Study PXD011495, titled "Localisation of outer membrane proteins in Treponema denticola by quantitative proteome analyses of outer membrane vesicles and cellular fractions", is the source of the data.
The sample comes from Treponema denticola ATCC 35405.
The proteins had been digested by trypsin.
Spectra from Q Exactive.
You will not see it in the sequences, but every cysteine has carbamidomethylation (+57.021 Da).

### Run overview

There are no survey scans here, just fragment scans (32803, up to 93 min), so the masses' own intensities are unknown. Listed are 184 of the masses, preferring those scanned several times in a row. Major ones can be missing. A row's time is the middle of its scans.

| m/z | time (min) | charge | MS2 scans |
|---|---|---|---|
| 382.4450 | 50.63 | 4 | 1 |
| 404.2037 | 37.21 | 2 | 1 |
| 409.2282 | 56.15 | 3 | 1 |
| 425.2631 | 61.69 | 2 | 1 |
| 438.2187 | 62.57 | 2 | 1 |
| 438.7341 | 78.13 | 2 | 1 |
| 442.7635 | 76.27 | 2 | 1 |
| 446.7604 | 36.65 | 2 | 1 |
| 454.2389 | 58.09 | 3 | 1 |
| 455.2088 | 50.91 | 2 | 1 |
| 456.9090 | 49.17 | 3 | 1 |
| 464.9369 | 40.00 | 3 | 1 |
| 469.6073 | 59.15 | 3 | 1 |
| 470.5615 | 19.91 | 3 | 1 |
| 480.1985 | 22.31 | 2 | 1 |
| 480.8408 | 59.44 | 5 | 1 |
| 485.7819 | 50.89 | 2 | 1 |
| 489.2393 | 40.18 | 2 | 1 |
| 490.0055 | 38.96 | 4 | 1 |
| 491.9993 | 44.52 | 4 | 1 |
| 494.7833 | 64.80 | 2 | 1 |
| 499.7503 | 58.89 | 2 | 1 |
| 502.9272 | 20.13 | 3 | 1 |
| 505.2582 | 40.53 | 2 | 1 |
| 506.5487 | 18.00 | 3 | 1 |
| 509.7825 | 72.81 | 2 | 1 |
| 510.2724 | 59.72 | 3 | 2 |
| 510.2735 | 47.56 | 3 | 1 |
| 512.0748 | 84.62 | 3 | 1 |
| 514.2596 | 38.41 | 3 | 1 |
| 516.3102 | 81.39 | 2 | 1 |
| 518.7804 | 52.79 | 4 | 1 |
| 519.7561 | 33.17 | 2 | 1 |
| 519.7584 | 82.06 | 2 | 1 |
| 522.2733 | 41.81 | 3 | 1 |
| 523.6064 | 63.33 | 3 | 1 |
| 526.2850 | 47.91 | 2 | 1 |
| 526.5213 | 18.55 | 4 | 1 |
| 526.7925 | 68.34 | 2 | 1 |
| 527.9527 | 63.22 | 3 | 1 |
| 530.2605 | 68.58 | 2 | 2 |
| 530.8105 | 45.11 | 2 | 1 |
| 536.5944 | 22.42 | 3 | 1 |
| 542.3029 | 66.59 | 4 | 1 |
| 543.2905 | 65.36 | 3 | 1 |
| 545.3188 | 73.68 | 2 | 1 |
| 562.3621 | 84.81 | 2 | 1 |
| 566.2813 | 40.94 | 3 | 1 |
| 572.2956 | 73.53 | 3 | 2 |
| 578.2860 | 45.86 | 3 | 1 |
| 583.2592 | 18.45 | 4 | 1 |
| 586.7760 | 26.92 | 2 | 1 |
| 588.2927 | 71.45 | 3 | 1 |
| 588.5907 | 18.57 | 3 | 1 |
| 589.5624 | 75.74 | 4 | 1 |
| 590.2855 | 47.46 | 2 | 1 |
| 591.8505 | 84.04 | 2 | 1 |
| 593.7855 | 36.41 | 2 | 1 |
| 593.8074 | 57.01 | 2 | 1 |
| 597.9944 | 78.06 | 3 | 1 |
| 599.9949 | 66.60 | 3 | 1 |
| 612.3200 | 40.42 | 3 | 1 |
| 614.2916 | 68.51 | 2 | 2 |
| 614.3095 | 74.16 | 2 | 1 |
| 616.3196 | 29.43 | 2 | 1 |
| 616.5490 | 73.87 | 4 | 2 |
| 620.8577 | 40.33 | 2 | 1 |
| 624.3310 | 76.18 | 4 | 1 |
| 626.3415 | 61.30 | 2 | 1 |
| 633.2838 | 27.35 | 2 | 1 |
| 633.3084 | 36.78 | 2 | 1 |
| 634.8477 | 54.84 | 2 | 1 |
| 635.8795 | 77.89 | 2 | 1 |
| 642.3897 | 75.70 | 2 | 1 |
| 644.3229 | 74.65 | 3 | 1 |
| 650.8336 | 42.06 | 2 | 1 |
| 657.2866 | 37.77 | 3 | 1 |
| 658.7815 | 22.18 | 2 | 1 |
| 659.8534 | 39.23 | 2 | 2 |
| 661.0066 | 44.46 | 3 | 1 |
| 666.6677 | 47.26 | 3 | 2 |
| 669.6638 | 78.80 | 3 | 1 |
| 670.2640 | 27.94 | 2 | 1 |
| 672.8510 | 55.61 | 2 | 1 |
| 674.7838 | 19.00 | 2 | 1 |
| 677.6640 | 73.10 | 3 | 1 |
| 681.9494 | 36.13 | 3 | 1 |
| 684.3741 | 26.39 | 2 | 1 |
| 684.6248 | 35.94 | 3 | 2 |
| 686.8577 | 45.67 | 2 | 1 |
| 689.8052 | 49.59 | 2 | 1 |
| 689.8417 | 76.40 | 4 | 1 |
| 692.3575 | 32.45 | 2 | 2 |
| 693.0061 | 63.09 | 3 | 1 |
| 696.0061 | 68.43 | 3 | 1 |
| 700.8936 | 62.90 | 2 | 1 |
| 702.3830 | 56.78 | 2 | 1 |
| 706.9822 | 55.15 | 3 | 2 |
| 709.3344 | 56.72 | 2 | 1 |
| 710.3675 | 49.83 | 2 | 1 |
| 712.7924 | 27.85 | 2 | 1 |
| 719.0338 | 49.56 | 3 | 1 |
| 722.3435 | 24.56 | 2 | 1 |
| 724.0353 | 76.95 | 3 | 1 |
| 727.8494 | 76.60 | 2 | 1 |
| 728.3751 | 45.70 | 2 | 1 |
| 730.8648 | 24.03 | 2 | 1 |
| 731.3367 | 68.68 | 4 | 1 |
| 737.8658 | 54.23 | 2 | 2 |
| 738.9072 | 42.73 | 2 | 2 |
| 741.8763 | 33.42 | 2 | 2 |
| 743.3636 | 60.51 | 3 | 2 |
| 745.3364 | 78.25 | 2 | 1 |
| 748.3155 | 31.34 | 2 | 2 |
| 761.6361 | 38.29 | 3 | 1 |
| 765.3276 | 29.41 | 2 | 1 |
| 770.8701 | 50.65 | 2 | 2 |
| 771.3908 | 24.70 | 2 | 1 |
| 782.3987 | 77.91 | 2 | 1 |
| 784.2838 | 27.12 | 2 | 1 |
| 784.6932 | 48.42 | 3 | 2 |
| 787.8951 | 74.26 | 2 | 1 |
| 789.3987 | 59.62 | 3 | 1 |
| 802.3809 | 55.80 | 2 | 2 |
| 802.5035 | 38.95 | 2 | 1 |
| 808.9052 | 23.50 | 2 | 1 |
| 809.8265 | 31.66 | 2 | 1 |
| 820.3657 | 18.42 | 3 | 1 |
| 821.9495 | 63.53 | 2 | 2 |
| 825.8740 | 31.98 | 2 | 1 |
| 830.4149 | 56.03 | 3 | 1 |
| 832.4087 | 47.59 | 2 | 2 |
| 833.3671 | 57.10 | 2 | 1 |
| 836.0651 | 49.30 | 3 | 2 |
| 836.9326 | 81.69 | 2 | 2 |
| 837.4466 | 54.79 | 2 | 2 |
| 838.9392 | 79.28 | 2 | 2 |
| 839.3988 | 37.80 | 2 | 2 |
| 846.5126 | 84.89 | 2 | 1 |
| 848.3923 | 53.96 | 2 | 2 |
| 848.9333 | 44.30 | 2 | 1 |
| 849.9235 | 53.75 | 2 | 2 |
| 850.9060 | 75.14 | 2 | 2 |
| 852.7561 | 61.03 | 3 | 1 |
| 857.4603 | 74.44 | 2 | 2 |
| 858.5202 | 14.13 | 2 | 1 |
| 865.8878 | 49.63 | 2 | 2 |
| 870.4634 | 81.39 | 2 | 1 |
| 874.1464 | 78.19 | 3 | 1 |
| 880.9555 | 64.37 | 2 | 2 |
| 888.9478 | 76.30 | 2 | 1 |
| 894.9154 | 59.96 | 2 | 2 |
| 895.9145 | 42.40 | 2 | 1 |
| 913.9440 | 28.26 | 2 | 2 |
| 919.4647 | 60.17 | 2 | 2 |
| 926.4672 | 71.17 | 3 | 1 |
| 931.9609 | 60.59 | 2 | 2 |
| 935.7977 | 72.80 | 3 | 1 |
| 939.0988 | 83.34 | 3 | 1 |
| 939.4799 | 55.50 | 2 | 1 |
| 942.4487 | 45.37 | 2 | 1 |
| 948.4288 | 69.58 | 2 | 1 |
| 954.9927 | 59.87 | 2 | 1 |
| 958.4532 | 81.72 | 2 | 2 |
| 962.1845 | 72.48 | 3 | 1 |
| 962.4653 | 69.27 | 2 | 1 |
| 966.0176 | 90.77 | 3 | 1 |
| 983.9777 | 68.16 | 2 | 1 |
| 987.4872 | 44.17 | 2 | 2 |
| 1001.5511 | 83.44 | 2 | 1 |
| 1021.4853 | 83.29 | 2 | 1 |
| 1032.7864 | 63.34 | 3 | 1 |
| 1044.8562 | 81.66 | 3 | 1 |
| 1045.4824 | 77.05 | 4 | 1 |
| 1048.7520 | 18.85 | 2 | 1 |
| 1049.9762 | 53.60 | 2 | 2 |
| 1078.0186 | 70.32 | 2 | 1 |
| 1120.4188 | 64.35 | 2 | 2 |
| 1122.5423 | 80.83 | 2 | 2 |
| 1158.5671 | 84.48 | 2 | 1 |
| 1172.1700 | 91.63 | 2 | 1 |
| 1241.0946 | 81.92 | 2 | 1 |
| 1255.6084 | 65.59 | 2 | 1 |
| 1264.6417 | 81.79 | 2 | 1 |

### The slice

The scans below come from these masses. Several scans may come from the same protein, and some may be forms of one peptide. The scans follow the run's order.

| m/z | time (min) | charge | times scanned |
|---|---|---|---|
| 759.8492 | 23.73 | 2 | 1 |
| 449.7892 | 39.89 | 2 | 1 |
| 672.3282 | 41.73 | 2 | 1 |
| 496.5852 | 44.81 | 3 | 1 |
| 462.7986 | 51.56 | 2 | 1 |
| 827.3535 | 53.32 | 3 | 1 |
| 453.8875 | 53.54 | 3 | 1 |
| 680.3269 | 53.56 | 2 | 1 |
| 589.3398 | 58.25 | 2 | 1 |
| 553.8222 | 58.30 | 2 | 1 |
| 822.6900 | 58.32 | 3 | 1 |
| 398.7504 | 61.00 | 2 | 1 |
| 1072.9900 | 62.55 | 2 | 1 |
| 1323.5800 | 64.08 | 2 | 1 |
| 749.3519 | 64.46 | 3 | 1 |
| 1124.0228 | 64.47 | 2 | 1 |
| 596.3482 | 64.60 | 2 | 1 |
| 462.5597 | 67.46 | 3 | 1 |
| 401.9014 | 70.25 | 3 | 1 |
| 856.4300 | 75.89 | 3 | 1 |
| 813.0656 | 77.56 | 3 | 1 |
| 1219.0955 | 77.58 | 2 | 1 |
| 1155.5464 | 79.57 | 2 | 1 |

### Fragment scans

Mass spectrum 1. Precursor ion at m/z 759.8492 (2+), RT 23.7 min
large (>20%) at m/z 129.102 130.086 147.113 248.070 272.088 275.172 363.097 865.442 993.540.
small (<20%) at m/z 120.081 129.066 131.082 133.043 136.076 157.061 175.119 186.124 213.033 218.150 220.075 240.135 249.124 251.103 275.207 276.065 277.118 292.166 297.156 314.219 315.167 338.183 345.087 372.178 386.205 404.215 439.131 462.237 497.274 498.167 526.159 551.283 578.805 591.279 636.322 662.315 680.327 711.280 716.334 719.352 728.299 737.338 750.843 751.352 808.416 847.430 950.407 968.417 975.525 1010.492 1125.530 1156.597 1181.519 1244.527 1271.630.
Suggested sequence: SCDYKGKEFEGAK
Posterior probability: 99%
Alternative assignments: none
Source protein: Pyruvate ferredoxin/flavodoxin oxidoreductase family protein (TDE_0665, Q73PY0)
Marked peaks: immonium F 120.081, internal GA 129.066, y1-H2O 129.102, y1-NH3 130.086, immonium C(cam) 133.043, immonium Y 136.076, y1 147.113, internal KG 186.124, y2 218.150, a2 220.075, b2 248.070, internal EF-CO 249.124, y3 275.172, internal CD 276.065, internal EF 277.118, internal YK 292.166, internal GKE-H2O 297.156, internal KGK 314.219, internal GKE 315.167, b3-H2O 345.087, b3 363.097, y4-H2O 386.205, y4 404.215, internal CDY 439.131, internal GKEF 462.237, y9²⁺ 497.274, a4 498.167, b4 526.159, y5 551.283, y10²⁺ 578.805, y11²⁺ 636.322, y6-H2O 662.315, y6 680.327, b6 711.280, y12²⁺ 716.334, p-H2O²⁺ 750.843, p-H2O²⁺ isotope 751.352, y7 808.416, y8-H2O 847.430, y8 865.442, b8-H2O 950.407, b8 968.417, y9-H2O 975.525, y9 993.540, y10 1156.597, b10 1244.527, y11 1271.630

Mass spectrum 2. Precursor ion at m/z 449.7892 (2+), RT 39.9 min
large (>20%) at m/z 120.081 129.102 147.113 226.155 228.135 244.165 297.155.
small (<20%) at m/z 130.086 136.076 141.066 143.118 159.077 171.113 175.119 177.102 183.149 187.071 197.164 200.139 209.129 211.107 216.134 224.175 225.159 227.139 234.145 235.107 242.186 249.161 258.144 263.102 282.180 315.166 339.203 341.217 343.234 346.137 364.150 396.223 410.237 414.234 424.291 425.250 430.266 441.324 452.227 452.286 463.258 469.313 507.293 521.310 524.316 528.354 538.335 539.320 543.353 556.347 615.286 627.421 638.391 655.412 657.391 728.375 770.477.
Suggested sequence: KLNLSVPK
Posterior probability: 99%
Alternative assignments: none
Source protein: Pyruvate ferredoxin/flavodoxin oxidoreductase family protein (TDE_0665, Q73PY0)
Marked peaks: y1-H2O 129.102, y1-NH3 130.086, y1 147.113, b2-H2O 224.175, b2-NH3 225.159, b4-H2O²⁺ 226.155, y2-NH3 227.139, b2 242.186, y2 244.165, internal NLS-H2O 297.155, internal NLS 315.166, b3-NH3 339.203, internal LNL 341.217, y3 343.234, internal NLSV 414.234, y4 430.266, b4-NH3 452.286, b4 469.313, a5 528.354, b5-H2O 538.335, b5-NH3 539.320, y5 543.353, b5 556.347, a6 627.421, b6-NH3 638.391, b6 655.412, y6 657.391, y7 770.477

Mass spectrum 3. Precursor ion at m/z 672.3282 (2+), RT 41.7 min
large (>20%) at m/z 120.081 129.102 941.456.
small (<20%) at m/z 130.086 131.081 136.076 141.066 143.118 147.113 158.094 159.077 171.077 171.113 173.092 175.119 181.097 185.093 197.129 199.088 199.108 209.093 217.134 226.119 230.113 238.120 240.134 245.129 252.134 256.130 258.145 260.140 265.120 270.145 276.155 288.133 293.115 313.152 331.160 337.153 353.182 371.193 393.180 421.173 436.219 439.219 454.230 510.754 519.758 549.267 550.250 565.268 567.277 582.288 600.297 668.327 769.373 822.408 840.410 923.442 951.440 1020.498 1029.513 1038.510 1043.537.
Suggested sequence: GTFPTATTQYEK
Posterior probability: 99%
Alternative assignments: none
Source protein: Pyruvate ferredoxin/flavodoxin oxidoreductase family protein (TDE_0665, Q73PY0)
Marked peaks: immonium F 120.081, y1-H2O 129.102, y1-NH3 130.086, a2 131.081, immonium Y 136.076, b2-H2O 141.066, y1 147.113, b2 159.077, internal PT-CO 171.113, internal TA 173.092, internal PT-H2O 181.097, internal PT 199.108, internal FP-CO 217.134, internal TQ 230.113, internal FP 245.129, internal PTA-H2O 252.134, y2-H2O 258.145, internal YE-CO 265.120, internal PTA 270.145, y2 276.155, b3-H2O 288.133, internal YE 293.115, internal TTQ-H2O 313.152, internal TTQ 331.160, internal PTAT 371.193, internal QYE 421.173, y3 439.219, y9-H2O²⁺ 510.754, y9²⁺ 519.758, y4-H2O 549.267, y4-NH3 550.250, y4 567.277, internal PTATTQ 600.297, y5 668.327, y6 769.373, y7 840.410, y8-H2O 923.442, y8 941.456, y9-H2O 1020.498, y9 1038.510

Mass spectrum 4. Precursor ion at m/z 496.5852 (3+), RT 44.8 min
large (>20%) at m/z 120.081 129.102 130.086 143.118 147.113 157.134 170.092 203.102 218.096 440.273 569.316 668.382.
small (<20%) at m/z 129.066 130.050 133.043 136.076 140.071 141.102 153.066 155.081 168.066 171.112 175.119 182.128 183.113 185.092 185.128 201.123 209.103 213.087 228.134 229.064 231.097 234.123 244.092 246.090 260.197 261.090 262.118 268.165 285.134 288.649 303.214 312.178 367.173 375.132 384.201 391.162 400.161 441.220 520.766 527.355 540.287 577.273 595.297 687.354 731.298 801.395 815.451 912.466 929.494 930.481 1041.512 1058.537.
Suggested sequence: AINMENFVEHRK
Posterior probability: 99%
Alternative assignments: none
Source protein: Pyruvate ferredoxin/flavodoxin oxidoreductase family protein (TDE_0665, Q73PY0)
Marked peaks: immonium F 120.081, y1-H2O 129.102, y1-NH3 130.086, y1 147.113, a2 157.134, b2 185.128, internal NM-CO 218.096, internal IN 228.134, internal NF-CO 234.123, internal EN 244.092, internal NM 246.090, internal ME 261.090, internal NF 262.118, y2 303.214, internal NME 375.132, internal ENF 391.162, y3 440.273, y8-H2O²⁺ 520.766, y4 569.316, y9²⁺ 595.297, y5 668.382, y6 815.451, y7-NH3 912.466, y7 929.494, y8-NH3 1041.512, y8 1058.537

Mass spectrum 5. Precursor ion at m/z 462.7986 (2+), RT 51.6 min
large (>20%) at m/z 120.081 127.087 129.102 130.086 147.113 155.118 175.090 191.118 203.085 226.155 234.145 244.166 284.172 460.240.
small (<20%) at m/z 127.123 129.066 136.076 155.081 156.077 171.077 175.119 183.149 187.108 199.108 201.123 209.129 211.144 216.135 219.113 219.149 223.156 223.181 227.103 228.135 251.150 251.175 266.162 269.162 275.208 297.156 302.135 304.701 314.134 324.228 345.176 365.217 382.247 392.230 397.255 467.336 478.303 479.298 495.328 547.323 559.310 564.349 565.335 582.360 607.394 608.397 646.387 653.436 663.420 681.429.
Relative to scan 2, this peptide measures about 26.02 Da heavier. Recurring here: scan 2's y1 and y2. Moved by the same mass: that scan's b4 to 495.328, b5 to 582.360, b6 to 681.429.
Suggested sequence: (+26)-KLNLSVPK
Posterior probability: 85%
Alternative assignments: none
Source protein: Pyruvate ferredoxin/flavodoxin oxidoreductase family protein (TDE_0665, Q73PY0)
Marked peaks: a1 127.123, y1-H2O 129.102, y1-NH3 130.086, y1 147.113, b1 155.118, y2-H2O 226.155, y2 244.166, b2-NH3 251.175, b3-NH3 365.217, b3 382.247, a4 467.336, b4-NH3 478.303, b4 495.328, b5-H2O 564.349, b5-NH3 565.335, b5 582.360, a6 653.436, b6-H2O 663.420, b6 681.429

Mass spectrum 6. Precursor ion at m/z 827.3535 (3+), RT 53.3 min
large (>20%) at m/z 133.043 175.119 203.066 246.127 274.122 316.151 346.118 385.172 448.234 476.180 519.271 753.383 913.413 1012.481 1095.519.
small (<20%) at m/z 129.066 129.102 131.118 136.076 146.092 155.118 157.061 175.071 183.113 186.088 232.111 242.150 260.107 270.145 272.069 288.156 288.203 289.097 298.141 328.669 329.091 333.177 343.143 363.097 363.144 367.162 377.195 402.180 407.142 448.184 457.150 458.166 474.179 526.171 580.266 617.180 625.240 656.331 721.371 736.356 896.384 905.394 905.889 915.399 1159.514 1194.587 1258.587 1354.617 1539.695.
Suggested sequence: SDICIQCGQCVM(ox)VCPHACIR
Posterior probability: 99%
Alternative assignments: none
Source protein: Pyruvate ferredoxin/flavodoxin oxidoreductase family protein (TDE_0665, Q73PY0)
Marked peaks: immonium C(cam) 133.043, a2 175.071, y1 175.119, internal GQ 186.088, b2 203.066, internal CV-CO 232.111, internal IQ 242.150, internal IC-CO 246.127, internal CV 260.107, internal IC 274.122, a3 288.156, y2 288.203, internal QC 289.097, b3-H2O 298.141, b3 316.151, y5²⁺ 328.669, internal QCG 346.118, y6²⁺ 377.195, internal CIQ 402.180, internal CVM(ox) 407.142, a4 448.184, y3 448.234, b4-H2O 458.166, internal QCGQ 474.179, b4 476.180, y4 519.271, y9²⁺ 580.266, y5 656.331, y6-NH3 736.356, y6 753.383, y7-NH3 896.384, y7 913.413, y8 1012.481, y9-CH4SO 1095.519, y9 1159.514, y10-CH4SO 1194.587, y10 1258.587, y11-CH4SO 1354.617, y13-CH4SO 1539.695

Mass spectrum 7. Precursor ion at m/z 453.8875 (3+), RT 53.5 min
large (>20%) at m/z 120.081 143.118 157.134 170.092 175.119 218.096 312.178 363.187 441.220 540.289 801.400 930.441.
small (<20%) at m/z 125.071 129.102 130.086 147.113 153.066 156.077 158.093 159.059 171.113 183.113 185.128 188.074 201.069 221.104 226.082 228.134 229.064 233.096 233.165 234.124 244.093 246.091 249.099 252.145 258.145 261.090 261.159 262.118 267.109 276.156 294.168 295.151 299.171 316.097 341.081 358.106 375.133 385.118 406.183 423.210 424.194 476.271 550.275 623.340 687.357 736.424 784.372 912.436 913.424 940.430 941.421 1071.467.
Compared with scan 4, this peptide measures about 128.09 Da lighter. Shared peaks include scan 4's b2. Shifted by that mass: that scan's y2 to 175.119 (y1 here), y3 to 312.178 (y2 here), y4 to 441.220 (y3 here), y5 to 540.289 (y4 here), y6 to 687.357 (y5 here).
Suggested sequence: AINMENFVEHR
Posterior probability: 99%
Alternative assignments: none
Source protein: Pyruvate ferredoxin/flavodoxin oxidoreductase family protein (TDE_0665, Q73PY0)
Marked peaks: immonium F 120.081, a2 157.134, y1-NH3 158.093, y1 175.119, b2 185.128, internal NM-CO 218.096, internal EN-H2O 226.082, internal IN 228.134, internal ME-CO 233.096, internal NF-CO 234.124, internal EN 244.093, internal NM 246.091, internal EH-H2O 249.099, internal ME 261.090, internal NF 262.118, internal EH 267.109, y2-H2O 294.168, y2-NH3 295.151, b3 299.171, y2 312.178, internal NME 375.133, y3-H2O 423.210, y3-NH3 424.194, y3 441.220, y4 540.289, y5 687.357, y6-NH3 784.372, y6 801.400, y7-H2O 912.436, y7-NH3 913.424, y7 930.441
Probably mixed in: AVIFISEK, charge 2, m/z 453.77; its peaks: y1 147.113, b2 171.113, y2 276.156, y3 363.187, y4 476.271, y5 623.340, y6 736.424

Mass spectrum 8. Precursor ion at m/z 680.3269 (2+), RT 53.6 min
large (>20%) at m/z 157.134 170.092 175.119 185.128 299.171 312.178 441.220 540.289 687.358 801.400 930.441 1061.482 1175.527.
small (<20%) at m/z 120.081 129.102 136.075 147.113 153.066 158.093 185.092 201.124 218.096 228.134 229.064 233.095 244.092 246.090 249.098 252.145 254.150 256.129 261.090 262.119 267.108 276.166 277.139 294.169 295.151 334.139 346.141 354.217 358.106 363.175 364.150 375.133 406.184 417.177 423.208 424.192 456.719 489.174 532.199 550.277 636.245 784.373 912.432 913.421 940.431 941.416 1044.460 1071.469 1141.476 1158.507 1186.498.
Same neutral mass as scan 7, at another charge and at about the same time. Recurring here: that scan's b3, y1, y2, y3, y4, y5, y6 and y7.
Suggested sequence: AINMENFVEHR
Posterior probability: 99%
Alternative assignments: none
Source protein: Pyruvate ferredoxin/flavodoxin oxidoreductase family protein (TDE_0665, Q73PY0)
Marked peaks: immonium F 120.081, a2 157.134, y1-NH3 158.093, y1 175.119, b2 185.128, internal NM-CO 218.096, internal IN 228.134, internal ME-CO 233.095, internal EN 244.092, internal NM 246.090, internal EH-H2O 249.098, internal ME 261.090, internal NF 262.119, internal EH 267.108, y2-H2O 294.169, y2-NH3 295.151, b3 299.171, y2 312.178, internal NME 375.133, y3-H2O 423.208, y3-NH3 424.192, y3 441.220, y7-H2O²⁺ 456.719, internal NMEN 489.174, y4 540.289, y5 687.358, y6-NH3 784.373, y6 801.400, y7-H2O 912.432, y7-NH3 913.421, y7 930.441, y8-NH3 1044.460, y8 1061.482, y9-NH3 1158.507, y9 1175.527

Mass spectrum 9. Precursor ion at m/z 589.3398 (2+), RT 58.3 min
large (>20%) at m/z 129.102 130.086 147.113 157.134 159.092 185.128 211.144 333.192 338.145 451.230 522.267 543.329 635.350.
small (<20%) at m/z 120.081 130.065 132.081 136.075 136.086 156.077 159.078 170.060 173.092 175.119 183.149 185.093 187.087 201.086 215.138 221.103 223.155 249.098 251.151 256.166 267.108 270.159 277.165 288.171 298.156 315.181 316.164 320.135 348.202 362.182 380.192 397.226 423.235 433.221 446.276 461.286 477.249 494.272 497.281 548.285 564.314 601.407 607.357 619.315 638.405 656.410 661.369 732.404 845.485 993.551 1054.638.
Suggested sequence: AIAEHIPIWK
Posterior probability: 99%
Alternative assignments: none
Source protein: Pyruvate ferredoxin/flavodoxin oxidoreductase family protein (TDE_0665, Q73PY0)
Marked peaks: y1-H2O 129.102, y1-NH3 130.086, y1 147.113, a2 157.134, immonium W 159.092, internal AE-CO 173.092, internal IP-CO 183.149, b2 185.128, internal AE 201.086, internal IP 211.144, internal HI-CO 223.155, internal EH-H2O 249.098, internal HI 251.151, b3 256.166, internal EH 267.108, y2-H2O 315.181, y2-NH3 316.164, internal AEH-H2O 320.135, y2 333.192, internal AEH 338.145, internal HIP 348.202, internal EHI-H2O 362.182, internal EHI 380.192, internal PIW 397.226, y3 446.276, internal IAEH 451.230, internal HIPI 461.286, internal EHIP 477.249, a5 494.272, y8²⁺ 497.281, b5 522.267, y4 543.329, a6 607.357, b6 635.350, y5 656.410, b7 732.404, b8 845.485, y8 993.551

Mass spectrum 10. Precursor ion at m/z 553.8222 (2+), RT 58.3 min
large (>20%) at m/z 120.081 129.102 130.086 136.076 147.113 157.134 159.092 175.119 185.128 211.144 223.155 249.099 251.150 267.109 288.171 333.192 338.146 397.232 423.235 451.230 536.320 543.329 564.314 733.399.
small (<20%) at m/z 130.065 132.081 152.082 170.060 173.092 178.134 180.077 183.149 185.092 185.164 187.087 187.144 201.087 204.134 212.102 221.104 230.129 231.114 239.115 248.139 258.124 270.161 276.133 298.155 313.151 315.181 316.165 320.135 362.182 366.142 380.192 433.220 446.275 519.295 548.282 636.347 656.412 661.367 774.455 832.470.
Compared with scan 9, the neutral mass is about 71.04 Da lighter. Shared peaks include scan 9's y1, y2, y3, y4 and y5. Shifted by that mass: that scan's b3 to 185.128 (b2 here), b5 to 451.230 (b4 here), b6 to 564.314 (b5 here), b7 to 661.367 (b6 here), b8 to 774.455 (b7 here).
Suggested sequence: IAEHIPIWK
Posterior probability: 99%
Alternative assignments: none
Source protein: Pyruvate ferredoxin/flavodoxin oxidoreductase family protein (TDE_0665, Q73PY0)
Marked peaks: y1-H2O 129.102, y1-NH3 130.086, y1 147.113, a2 157.134, immonium W 159.092, internal AE-CO 173.092, internal IP-CO 183.149, b2 185.128, internal AE 201.087, internal IP 211.144, internal HI-CO 223.155, internal EH-CO 239.115, internal EH-H2O 249.099, internal HI 251.150, internal EH 267.109, y2-H2O 315.181, y2-NH3 316.165, internal AEH-H2O 320.135, y2 333.192, internal AEH 338.146, internal EHI-H2O 362.182, internal EHI 380.192, a4 423.235, b4-H2O 433.220, y3 446.275, b4 451.230, a5 536.320, y4 543.329, b5 564.314, y5 656.412, b6 661.367, b7 774.455

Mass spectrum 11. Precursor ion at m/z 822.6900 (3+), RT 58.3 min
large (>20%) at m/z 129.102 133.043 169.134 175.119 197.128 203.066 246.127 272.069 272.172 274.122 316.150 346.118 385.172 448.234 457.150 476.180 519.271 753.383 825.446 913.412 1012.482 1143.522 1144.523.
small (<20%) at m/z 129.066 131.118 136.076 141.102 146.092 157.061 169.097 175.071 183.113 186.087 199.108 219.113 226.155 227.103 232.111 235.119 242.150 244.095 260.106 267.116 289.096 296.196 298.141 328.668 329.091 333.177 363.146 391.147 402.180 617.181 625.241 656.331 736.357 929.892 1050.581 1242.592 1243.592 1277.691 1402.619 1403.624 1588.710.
Suggested sequence: SDICIQCGQCVMVCPHACIR selected as M+2
Posterior probability: 99%
Alternative assignments: none
Source protein: Pyruvate ferredoxin/flavodoxin oxidoreductase family protein (TDE_0665, Q73PY0)
Marked peaks: immonium C(cam) 133.043, a2 175.071, y1 175.119, b2 203.066, b3-H2O 298.141, b3 316.150, y5²⁺ 328.668, internal QCG 346.118, internal CVM 391.147, internal CIQ 402.180, y3 448.234, b4 476.180, y4 519.271, y5 656.331, y6-NH3 736.357, y6 753.383, y7 913.412, y15-NH3²⁺ 929.892, y8 1012.482, y9 1143.522, y9 isotope 1144.523, y10 1242.592, y10 isotope 1243.592, y11 1402.619, y11 isotope 1403.624

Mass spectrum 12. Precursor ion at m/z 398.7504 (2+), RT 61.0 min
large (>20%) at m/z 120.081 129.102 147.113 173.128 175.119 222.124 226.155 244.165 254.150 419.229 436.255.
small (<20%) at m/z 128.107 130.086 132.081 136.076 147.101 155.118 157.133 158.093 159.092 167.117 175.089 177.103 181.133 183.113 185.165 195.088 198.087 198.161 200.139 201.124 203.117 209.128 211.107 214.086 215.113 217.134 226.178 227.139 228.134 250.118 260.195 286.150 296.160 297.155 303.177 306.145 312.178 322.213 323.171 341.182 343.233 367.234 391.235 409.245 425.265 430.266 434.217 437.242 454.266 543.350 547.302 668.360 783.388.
Compared with scan 5, this peptide measures about 128.10 Da lighter. The peaks in common include that scan's y1 and y2. Shifted by that mass: scan 5's b3 to 254.150 (b2 here), b4 to 367.234 (b3 here), b5 to 454.266 (b4 here).
Suggested sequence: (+26)-LNLSVPK
Posterior probability: 90%
Alternative assignments: none
Source protein: Pyruvate ferredoxin/flavodoxin oxidoreductase family protein (TDE_0665, Q73PY0)
Marked peaks: y1-H2O 129.102, y1-NH3 130.086, y1 147.113, internal LS-CO 173.128, internal LS-H2O 183.113, internal NL-CO 200.139, internal LS 201.124, a2 226.155, y2-NH3 227.139, internal NL 228.134, y2 244.165, b2 254.150, y3 343.233, b3 367.234, y4 430.266, b4-H2O 436.255, b4-NH3 437.242, b4 454.266, y5 543.350

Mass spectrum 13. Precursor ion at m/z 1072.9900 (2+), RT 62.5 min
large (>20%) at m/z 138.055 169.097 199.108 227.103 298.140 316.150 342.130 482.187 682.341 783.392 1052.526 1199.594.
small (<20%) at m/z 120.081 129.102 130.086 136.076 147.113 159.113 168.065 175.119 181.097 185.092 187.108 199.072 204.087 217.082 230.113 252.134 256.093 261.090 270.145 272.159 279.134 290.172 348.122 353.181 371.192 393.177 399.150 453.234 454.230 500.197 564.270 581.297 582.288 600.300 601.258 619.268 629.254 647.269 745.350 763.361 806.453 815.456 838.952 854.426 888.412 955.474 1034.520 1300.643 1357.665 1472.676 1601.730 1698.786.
Suggested sequence: VSEMPEDGTFPTATTQYE(me)K
Posterior probability: 90%
Alternative assignments: none
Source protein: Pyruvate ferredoxin/flavodoxin oxidoreductase family protein (TDE_0665, Q73PY0)
Marked peaks: immonium F 120.081, y1-H2O 129.102, y1-NH3 130.086, immonium Y 136.076, y1 147.113, a2 159.113, b2-H2O 169.097, internal PT-H2O 181.097, b2 187.108, internal SE-H2O 199.072, internal PT 199.108, internal SE 217.082, internal PE 227.103, internal TQ 230.113, internal PTA-H2O 252.134, internal EM 261.090, internal PTA 270.145, y2-H2O 272.159, y2 290.172, b3-H2O 298.140, b3 316.150, internal PED 342.130, internal SEM 348.122, internal PTAT 371.192, internal TQY 393.177, internal PEDG 399.150, y3 453.234, internal PEDGT 500.197, y4-NH3 564.270, y4 581.297, y10²⁺ 600.300, internal PEDGTF 647.269, y5 682.341, y6 783.392, y7 854.426, y8 955.474, y9-H2O 1034.520, y9 1052.526, y10 1199.594, y11 1300.643, y12 1357.665, y14 1601.730, y15 1698.786

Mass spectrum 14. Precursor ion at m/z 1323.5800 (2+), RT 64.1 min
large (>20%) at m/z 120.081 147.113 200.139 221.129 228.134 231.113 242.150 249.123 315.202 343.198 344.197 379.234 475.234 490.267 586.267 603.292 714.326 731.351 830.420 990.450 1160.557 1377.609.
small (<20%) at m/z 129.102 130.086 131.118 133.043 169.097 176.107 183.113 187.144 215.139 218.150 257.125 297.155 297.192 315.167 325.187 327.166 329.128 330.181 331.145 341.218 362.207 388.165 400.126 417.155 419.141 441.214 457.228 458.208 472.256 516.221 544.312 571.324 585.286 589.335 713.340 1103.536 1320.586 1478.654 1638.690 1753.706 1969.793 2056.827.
Suggested sequence: FTIQVSSEDCTGCGLCVQQCPAK selected as M+1
Posterior probability: 99%
Alternative assignments: none
Source protein: Pyruvate ferredoxin/flavodoxin oxidoreductase family protein (TDE_0665, Q73PY0)
Marked peaks: immonium F 120.081, y1-H2O 129.102, y1-NH3 130.086, immonium C(cam) 133.043, y1 147.113, internal PA 169.097, internal TI-CO 187.144, y2-H2O 200.139, internal TI 215.139, y2 218.150, a2 221.129, internal QV 228.134, b2-H2O 231.113, internal IQ 242.150, b2 249.123, internal QQ 257.125, internal QVS-H2O 297.155, y3-H2O 297.192, internal QVS 315.167, y3 315.202, internal TIQ-H2O 325.187, internal CPA 329.128, internal CGL 331.145, internal IQV 341.218, internal TIQ 343.198, b3-H2O 344.197, b3 362.207, internal CVQ 388.165, internal QQC 417.155, internal SSED 419.141, y4-NH3 458.208, b4-H2O 472.256, y4 475.234, b4 490.267, internal CVQQ 516.221, b5-H2O 571.324, y5-NH3 586.267, b5 589.335, y5 603.292, y6-NH3 714.326, y6 731.351, y7 830.420, y8 990.450, y9 1103.536, y10 1160.557, y11 1320.586, y12 1377.609, y13 1478.654, y14 1638.690, y15 1753.706, y17 1969.793, y18 2056.827

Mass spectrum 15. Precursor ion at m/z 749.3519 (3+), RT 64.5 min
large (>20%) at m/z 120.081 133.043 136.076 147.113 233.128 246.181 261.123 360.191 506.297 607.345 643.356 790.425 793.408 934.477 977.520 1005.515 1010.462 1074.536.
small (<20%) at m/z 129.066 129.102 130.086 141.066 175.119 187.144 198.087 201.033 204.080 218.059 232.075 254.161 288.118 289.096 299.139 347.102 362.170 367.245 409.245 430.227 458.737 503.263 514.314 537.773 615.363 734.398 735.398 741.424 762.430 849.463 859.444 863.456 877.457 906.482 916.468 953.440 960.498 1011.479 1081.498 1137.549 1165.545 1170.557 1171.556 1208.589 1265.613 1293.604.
Suggested sequence: RPLFEFSGACAGCGETPYVK
Posterior probability: 99%
Alternative assignments: none
Source protein: Pyruvate ferredoxin/flavodoxin oxidoreductase family protein (TDE_0665, Q73PY0)
Marked peaks: immonium F 120.081, internal GA 129.066, y1-H2O 129.102, y1-NH3 130.086, immonium C(cam) 133.043, immonium Y 136.076, y1 147.113, b3-H2O²⁺ 175.119, internal AC-CO 204.080, internal GC 218.059, internal AC 232.075, internal PY-CO 233.128, y2 246.181, b2 254.161, internal PY 261.123, internal GET 288.118, internal GAC 289.096, internal CGE 347.102, internal PYV 360.191, internal TPY 362.170, b3 367.245, y3 409.245, b7-H2O²⁺ 430.227, b8-H2O²⁺ 458.737, b9²⁺ 503.263, y4 506.297, b4 514.314, y5 607.345, a5 615.363, b5 643.356, a6 762.430, b6 790.425, y7 793.408, a7 849.463, b7-H2O 859.444, b7 877.457, a8 906.482, b8-H2O 916.468, b8 934.477, y8 953.440, a9 977.520, b9 1005.515, y9 1010.462, y10 1081.498, a10 1137.549, b10 1165.545, a12 1265.613, b12 1293.604

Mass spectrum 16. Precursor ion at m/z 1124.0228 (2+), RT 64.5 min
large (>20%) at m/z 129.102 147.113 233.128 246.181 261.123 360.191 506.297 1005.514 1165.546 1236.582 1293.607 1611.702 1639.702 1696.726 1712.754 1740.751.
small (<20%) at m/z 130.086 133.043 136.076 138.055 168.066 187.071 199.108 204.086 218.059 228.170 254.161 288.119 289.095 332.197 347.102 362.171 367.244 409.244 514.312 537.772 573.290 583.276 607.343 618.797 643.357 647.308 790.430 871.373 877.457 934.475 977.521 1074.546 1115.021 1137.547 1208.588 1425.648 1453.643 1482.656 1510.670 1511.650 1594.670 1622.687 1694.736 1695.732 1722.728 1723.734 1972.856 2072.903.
Suggested sequence: RPLFEFSGACAGCGETPYVK selected as M+1
Posterior probability: 99%
Alternative assignments: none
Source protein: Pyruvate ferredoxin/flavodoxin oxidoreductase family protein (TDE_0665, Q73PY0)
Marked peaks: y1-H2O 129.102, y1-NH3 130.086, immonium C(cam) 133.043, immonium Y 136.076, y1 147.113, internal GE 187.071, internal TP 199.108, internal GC 218.059, y2-H2O 228.170, internal PY-CO 233.128, y2 246.181, b2 254.161, internal PY 261.123, internal GET 288.119, internal GAC 289.095, internal CGE 347.102, internal PYV 360.191, internal TPY 362.171, b3 367.244, y3 409.244, y4 506.297, b4 514.312, b10²⁺ 583.276, y5 607.343, b11²⁺ 618.797, b5 643.357, b12²⁺ 647.308, b6 790.430, b7 877.457, b8 934.475, a9 977.521, b9 1005.514, a10 1137.547, b10 1165.546, a11 1208.588, b11 1236.582, b12 1293.607, a13 1425.648, b13 1453.643, a14 1482.656, b14 1510.670, a15 1611.702, b15-NH3 1622.687, b15 1639.702, a16 1712.754, b16-H2O 1722.728, b16-NH3 1723.734, b16 1740.751, y19-NH3 2072.903

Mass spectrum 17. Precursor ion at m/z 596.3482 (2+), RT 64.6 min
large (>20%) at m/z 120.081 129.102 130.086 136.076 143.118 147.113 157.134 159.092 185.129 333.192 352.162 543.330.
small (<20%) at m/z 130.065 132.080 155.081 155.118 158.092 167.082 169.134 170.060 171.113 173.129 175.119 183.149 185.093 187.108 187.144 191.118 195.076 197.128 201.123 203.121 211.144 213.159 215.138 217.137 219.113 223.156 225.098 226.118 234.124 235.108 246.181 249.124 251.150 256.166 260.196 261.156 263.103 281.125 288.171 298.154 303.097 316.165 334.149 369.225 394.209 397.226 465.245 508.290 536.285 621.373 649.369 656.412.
Relative to scan 9, this peptide measures about 14.02 Da heavier. Recurring here: that scan's b2, b3, y1, y2, y4 and y5. Moved by the same mass: scan 9's b5 to 536.285, b6 to 649.369.
Suggested sequence: AIAE(me)HIPIWK
Posterior probability: 85%
Alternative assignments: none
Source protein: Pyruvate ferredoxin/flavodoxin oxidoreductase family protein (TDE_0665, Q73PY0)
Marked peaks: y1-H2O 129.102, y1-NH3 130.086, y1 147.113, a2 157.134, immonium W 159.092, b2 185.129, b3 256.166, y2-NH3 316.165, y2 333.192, internal AE(me)H-H2O 334.149, internal AE(me)H 352.162, internal E(me)HI 394.209, internal PIW 397.226, internal IAE(me)H 465.245, a5 508.290, b5 536.285, y4 543.330, a6 621.373, b6 649.369, y5 656.412

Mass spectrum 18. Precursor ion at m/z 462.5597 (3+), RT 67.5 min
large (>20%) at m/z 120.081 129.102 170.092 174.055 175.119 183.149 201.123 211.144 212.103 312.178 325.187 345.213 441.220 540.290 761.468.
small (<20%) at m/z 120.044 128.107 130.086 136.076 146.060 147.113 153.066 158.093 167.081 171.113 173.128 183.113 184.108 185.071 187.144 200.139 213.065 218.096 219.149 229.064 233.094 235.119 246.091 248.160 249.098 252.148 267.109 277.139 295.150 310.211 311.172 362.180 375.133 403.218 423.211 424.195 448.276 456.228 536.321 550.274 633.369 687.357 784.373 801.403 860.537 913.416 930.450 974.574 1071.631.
Relative to scan 7, this peptide measures about 26.02 Da heavier. The peaks in common include scan 7's y1, y2, y3, y4, y5, y6 and y7. Moved by the same mass: that scan's b2 to 211.144, b3 to 325.187.
Suggested sequence: (+26)-AINMENFVEHR
Posterior probability: 90%
Alternative assignments: none
Source protein: Pyruvate ferredoxin/flavodoxin oxidoreductase family protein (TDE_0665, Q73PY0)
Marked peaks: immonium F 120.081, y1-NH3 158.093, y1 175.119, a2 183.149, b2 211.144, internal NM-CO 218.096, internal NM 246.091, internal EH-H2O 249.098, internal EH 267.109, y2-NH3 295.150, y2 312.178, b3 325.187, internal NME 375.133, y3-H2O 423.211, y3-NH3 424.195, y3 441.220, b4 456.228, y4 540.290, y5 687.357, y6-NH3 784.373, y6 801.403, y7-NH3 913.416, y7 930.450

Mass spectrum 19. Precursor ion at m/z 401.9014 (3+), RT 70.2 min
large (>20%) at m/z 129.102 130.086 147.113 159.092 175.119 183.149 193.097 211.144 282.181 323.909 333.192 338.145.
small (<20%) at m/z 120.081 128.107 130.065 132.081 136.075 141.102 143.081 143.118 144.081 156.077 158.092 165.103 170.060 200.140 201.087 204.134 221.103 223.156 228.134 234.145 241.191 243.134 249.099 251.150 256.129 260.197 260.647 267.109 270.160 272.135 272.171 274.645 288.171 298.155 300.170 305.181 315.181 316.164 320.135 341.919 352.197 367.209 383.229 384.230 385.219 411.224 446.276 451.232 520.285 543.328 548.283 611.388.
Against scan 9, the neutral mass is about 26.02 Da heavier. The peaks in common include that scan's y1, y2, y3 and y4. Shifted by that mass: that scan's b2 to 211.144, b3 to 282.181, b5 to 548.283.
Suggested sequence: (+26)-AIAEHIPIWK
Posterior probability: 90%
Alternative assignments: none
Source protein: Pyruvate ferredoxin/flavodoxin oxidoreductase family protein (TDE_0665, Q73PY0)
Marked peaks: y1-H2O 129.102, y1-NH3 130.086, y1 147.113, immonium W 159.092, a2 183.149, internal AE 201.087, b2 211.144, internal HI-CO 223.156, internal EH-H2O 249.099, internal HI 251.150, internal EH 267.109, y4²⁺ 272.171, b5²⁺ 274.645, b3 282.181, internal IW 300.170, y2-H2O 315.181, y2-NH3 316.164, internal AEH-H2O 320.135, y2 333.192, internal AEH 338.145, a4 383.229, b4 411.224, y3 446.276, internal IAEH 451.232, b9-H2O²⁺ 520.285, y4 543.328, b5 548.283

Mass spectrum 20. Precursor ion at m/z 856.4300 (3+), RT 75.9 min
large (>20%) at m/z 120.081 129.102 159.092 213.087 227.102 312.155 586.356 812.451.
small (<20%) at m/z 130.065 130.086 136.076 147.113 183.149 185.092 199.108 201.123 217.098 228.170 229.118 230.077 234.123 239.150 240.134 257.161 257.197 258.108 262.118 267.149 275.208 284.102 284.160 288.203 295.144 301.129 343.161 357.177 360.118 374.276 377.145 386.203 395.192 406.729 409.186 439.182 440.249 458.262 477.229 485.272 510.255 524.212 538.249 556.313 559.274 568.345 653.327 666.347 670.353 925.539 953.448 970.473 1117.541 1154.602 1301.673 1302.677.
Suggested sequence: KQEVANWNFFFNDIPEPDVKK selected as M+2
Posterior probability: 99%
Alternative assignments: none
Source protein: Pyruvate ferredoxin/flavodoxin oxidoreductase family protein (TDE_0665, Q73PY0)
Marked peaks: b2-H2O²⁺ 120.081, y1-H2O 129.102, y1-NH3 130.086, y1 147.113, immonium W 159.092, b3-NH3²⁺ 185.092, internal PE-CO 199.108, internal EV-CO 201.123, internal PD 213.087, internal PE 227.102, internal VK 228.170, internal EV 229.118, internal ND 230.077, internal NF-CO 234.123, b2-H2O 239.150, b2-NH3 240.134, b2 257.161, y2-H2O 257.197, internal QE 258.108, internal NF 262.118, internal FF-CO 267.149, y2 275.208, internal FF 295.144, internal NW 301.129, internal PDV 312.155, internal NDI 343.161, internal QEV 357.177, y3 374.276, internal FND 377.145, b3 386.203, y7²⁺ 406.729, internal NFF 409.186, internal PEPD 439.182, internal PDVK 440.249, b8-NH3²⁺ 477.229, b4 485.272, internal FFND 524.212, internal PEPDV 538.249, b5 556.313, b9²⁺ 559.274, y5-H2O 568.345, y5 586.356, b6-NH3 653.327, internal PEPDVK 666.347, b6 670.353, y7 812.451, y8 925.539, b8-NH3 953.448, b8 970.473, b9 1117.541, y10 1154.602, y11 1301.673, y11 isotope 1302.677

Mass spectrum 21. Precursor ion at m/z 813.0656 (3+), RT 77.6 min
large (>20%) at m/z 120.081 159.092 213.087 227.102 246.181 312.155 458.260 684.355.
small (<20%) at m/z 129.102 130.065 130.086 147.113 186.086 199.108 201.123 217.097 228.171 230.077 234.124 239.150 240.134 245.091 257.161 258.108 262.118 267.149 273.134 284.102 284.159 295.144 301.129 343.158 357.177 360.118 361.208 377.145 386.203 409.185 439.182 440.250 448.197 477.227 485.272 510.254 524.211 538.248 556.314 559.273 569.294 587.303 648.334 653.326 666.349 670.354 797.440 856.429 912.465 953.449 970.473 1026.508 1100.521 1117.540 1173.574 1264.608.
Suggested sequence: KQEVANWNFFFNDIPEPDVK
Posterior probability: 99%
Alternative assignments: none
Source protein: Pyruvate ferredoxin/flavodoxin oxidoreductase family protein (TDE_0665, Q73PY0)
Marked peaks: b2-H2O²⁺ 120.081, y1-H2O 129.102, y1-NH3 130.086, y1 147.113, immonium W 159.092, internal AN 186.086, internal PE-CO 199.108, internal PD 213.087, internal PE 227.102, y2-H2O 228.171, internal ND 230.077, internal NF-CO 234.124, b2-H2O 239.150, b2-NH3 240.134, y2 246.181, b2 257.161, internal QE 258.108, internal NF 262.118, internal FF-CO 267.149, internal NW-CO 273.134, internal FF 295.144, internal NW 301.129, internal PDV 312.155, internal NDI 343.158, internal QEV 357.177, y3 361.208, internal FND 377.145, b3 386.203, internal NFF 409.185, internal PEPD 439.182, y4-H2O 440.250, internal WNF 448.197, y4 458.260, b8-NH3²⁺ 477.227, b4 485.272, internal FFND 524.211, internal PEPDV 538.248, b5 556.314, b9²⁺ 559.273, y5-H2O 569.294, y5 587.303, b6-NH3 653.326, y6-H2O 666.349, b6 670.354, y6 684.355, y7 797.440, b7 856.429, y8 912.465, b8-NH3 953.449, b8 970.473, y9 1026.508, b9-NH3 1100.521, b9 1117.540, y10 1173.574, b10 1264.608

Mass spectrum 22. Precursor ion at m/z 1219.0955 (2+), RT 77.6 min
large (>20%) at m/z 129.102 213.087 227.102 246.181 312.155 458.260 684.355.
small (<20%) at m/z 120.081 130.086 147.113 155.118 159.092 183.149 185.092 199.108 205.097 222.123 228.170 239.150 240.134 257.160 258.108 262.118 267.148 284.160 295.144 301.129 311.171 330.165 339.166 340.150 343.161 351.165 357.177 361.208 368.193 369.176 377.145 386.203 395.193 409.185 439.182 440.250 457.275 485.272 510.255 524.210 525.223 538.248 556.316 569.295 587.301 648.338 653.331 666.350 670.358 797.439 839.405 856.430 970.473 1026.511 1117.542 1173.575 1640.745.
Same neutral mass as scan 21, in a different charge state and at about the same time. Recurring here: that scan's y2, y3, y4, y5, y6, y7, y9 and y10.
Suggested sequence: KQEVANWNFFFNDIPEPDVK
Posterior probability: 99%
Alternative assignments: none
Source protein: Pyruvate ferredoxin/flavodoxin oxidoreductase family protein (TDE_0665, Q73PY0)
Marked peaks: immonium F 120.081, y1-H2O 129.102, y1-NH3 130.086, y1 147.113, immonium W 159.092, internal PD-CO 185.092, internal PE-CO 199.108, internal PD 213.087, internal PE 227.102, y2-H2O 228.170, b2-H2O 239.150, b2-NH3 240.134, y2 246.181, b2 257.160, internal QE 258.108, internal NF 262.118, internal FF-CO 267.148, internal FF 295.144, internal NW 301.129, internal PDV 312.155, internal QEV-H2O 339.166, internal NDI 343.161, internal QEV 357.177, y3 361.208, b3-H2O 368.193, b3-NH3 369.176, internal FND 377.145, b3 386.203, internal NFF 409.185, internal PEPD 439.182, y4-H2O 440.250, a4 457.275, y4 458.260, b4 485.272, internal FFND 524.210, internal PEPDV 538.248, y5-H2O 569.295, y5 587.301, y6-H2O 666.350, b6 670.358, y6 684.355, y7 797.439, b7-NH3 839.405, b7 856.430, b8 970.473, y9 1026.511, b9 1117.542, y10 1173.575, b13 1640.745

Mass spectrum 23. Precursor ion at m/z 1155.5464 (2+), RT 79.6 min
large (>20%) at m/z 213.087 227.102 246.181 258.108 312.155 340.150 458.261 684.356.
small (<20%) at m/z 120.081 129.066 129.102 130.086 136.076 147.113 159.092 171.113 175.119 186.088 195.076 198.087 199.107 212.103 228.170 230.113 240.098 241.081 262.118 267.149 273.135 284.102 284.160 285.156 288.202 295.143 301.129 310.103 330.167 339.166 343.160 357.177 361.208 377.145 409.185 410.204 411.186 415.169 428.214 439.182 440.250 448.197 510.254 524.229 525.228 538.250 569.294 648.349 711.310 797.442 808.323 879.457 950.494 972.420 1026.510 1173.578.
Suggested sequence: QEVANWNFFFNDIPEPDVK selected as M+1
Posterior probability: 90%
Alternative assignments: QEVANWN(deam)FFFNDIPEPDVK 5%
The 1 Da shift has two readings: isotope or deamidation.
Source protein: Pyruvate ferredoxin/flavodoxin oxidoreductase family protein (TDE_0665, Q73PY0)
Marked peaks (top candidate): immonium F 120.081, y1-H2O 129.102, y1-NH3 130.086, y1 147.113, immonium W 159.092, internal VA 171.113, internal AN 186.088, internal PE-CO 199.107, internal PD 213.087, internal PE 227.102, y2-H2O 228.170, a2 230.113, b2-H2O 240.098, b2-NH3 241.081, y2 246.181, b2 258.108, internal NF 262.118, internal FF-CO 267.149, internal NW-CO 273.135, internal VAN 285.156, internal FF 295.143, internal NW 301.129, internal PDV 312.155, b3-H2O 339.166, b3-NH3 340.150, internal NDI 343.160, b3 357.177, y3 361.208, internal FND 377.145, internal NFF 409.185, b4-H2O 410.204, b4-NH3 411.186, internal NWN 415.169, b4 428.214, internal PEPD 439.182, y4-H2O 440.250, internal WNF 448.197, y4 458.261, b5-NH3 525.228, internal PEPDV 538.250, y5-H2O 569.294, y6 684.356, b6-NH3 711.310, y7 797.442, b8-NH3 972.420, y9 1026.510, y10 1173.578

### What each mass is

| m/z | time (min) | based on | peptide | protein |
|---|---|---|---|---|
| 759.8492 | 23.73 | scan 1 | SCDYKGKEFEGAK | Pyruvate ferredoxin/flavodoxin oxidoreductase family protein (Q73PY0) |
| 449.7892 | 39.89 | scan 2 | KLNLSVPK | Pyruvate ferredoxin/flavodoxin oxidoreductase family protein (Q73PY0) |
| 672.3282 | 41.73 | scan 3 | GTFPTATTQYEK | Pyruvate ferredoxin/flavodoxin oxidoreductase family protein (Q73PY0) |
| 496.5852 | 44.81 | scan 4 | AINMENFVEHRK | Pyruvate ferredoxin/flavodoxin oxidoreductase family protein (Q73PY0) |
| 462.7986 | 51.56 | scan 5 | (+26)-KLNLSVPK | Pyruvate ferredoxin/flavodoxin oxidoreductase family protein (Q73PY0) |
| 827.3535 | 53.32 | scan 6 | SDICIQCGQCVM(ox)VCPHACIR | Pyruvate ferredoxin/flavodoxin oxidoreductase family protein (Q73PY0) |
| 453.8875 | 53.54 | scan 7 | AINMENFVEHR | Pyruvate ferredoxin/flavodoxin oxidoreductase family protein (Q73PY0) |
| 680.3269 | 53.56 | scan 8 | AINMENFVEHR | Pyruvate ferredoxin/flavodoxin oxidoreductase family protein (Q73PY0) |
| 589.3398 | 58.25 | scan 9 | AIAEHIPIWK | Pyruvate ferredoxin/flavodoxin oxidoreductase family protein (Q73PY0) |
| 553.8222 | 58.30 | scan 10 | IAEHIPIWK | Pyruvate ferredoxin/flavodoxin oxidoreductase family protein (Q73PY0) |
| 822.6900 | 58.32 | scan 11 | SDICIQCGQCVMVCPHACIR selected as M+2 | Pyruvate ferredoxin/flavodoxin oxidoreductase family protein (Q73PY0) |
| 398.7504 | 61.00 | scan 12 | (+26)-LNLSVPK | Pyruvate ferredoxin/flavodoxin oxidoreductase family protein (Q73PY0) |
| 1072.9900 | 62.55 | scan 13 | VSEMPEDGTFPTATTQYE(me)K | Pyruvate ferredoxin/flavodoxin oxidoreductase family protein (Q73PY0) |
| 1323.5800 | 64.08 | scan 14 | FTIQVSSEDCTGCGLCVQQCPAK selected as M+1 | Pyruvate ferredoxin/flavodoxin oxidoreductase family protein (Q73PY0) |
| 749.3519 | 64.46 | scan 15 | RPLFEFSGACAGCGETPYVK | Pyruvate ferredoxin/flavodoxin oxidoreductase family protein (Q73PY0) |
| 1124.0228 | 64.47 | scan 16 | RPLFEFSGACAGCGETPYVK selected as M+1 | Pyruvate ferredoxin/flavodoxin oxidoreductase family protein (Q73PY0) |
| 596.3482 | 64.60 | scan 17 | AIAE(me)HIPIWK | Pyruvate ferredoxin/flavodoxin oxidoreductase family protein (Q73PY0) |
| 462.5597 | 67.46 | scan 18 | (+26)-AINMENFVEHR | Pyruvate ferredoxin/flavodoxin oxidoreductase family protein (Q73PY0) |
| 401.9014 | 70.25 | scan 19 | (+26)-AIAEHIPIWK | Pyruvate ferredoxin/flavodoxin oxidoreductase family protein (Q73PY0) |
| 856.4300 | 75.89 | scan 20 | KQEVANWNFFFNDIPEPDVKK selected as M+2 | Pyruvate ferredoxin/flavodoxin oxidoreductase family protein (Q73PY0) |
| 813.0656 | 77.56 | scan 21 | KQEVANWNFFFNDIPEPDVK | Pyruvate ferredoxin/flavodoxin oxidoreductase family protein (Q73PY0) |
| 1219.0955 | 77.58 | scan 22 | KQEVANWNFFFNDIPEPDVK | Pyruvate ferredoxin/flavodoxin oxidoreductase family protein (Q73PY0) |
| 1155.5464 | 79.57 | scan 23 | QEVANWNFFFNDIPEPDVK selected as M+1 | Pyruvate ferredoxin/flavodoxin oxidoreductase family protein (Q73PY0) |

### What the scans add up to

- Scans 1, 2, 3, 4, 5, 6, 7, 8, 9, 10, 11, 12, 13, 14, 15, 16, 17, 18, 19, 20, 21, 22 and 23: 15 peptides of Pyruvate ferredoxin/flavodoxin oxidoreductase family protein (TDE_0665, Q73PY0). These scans cover residues 664-682, 684-713, 731-766, 775-813 and 819-838 of its 1186 residues.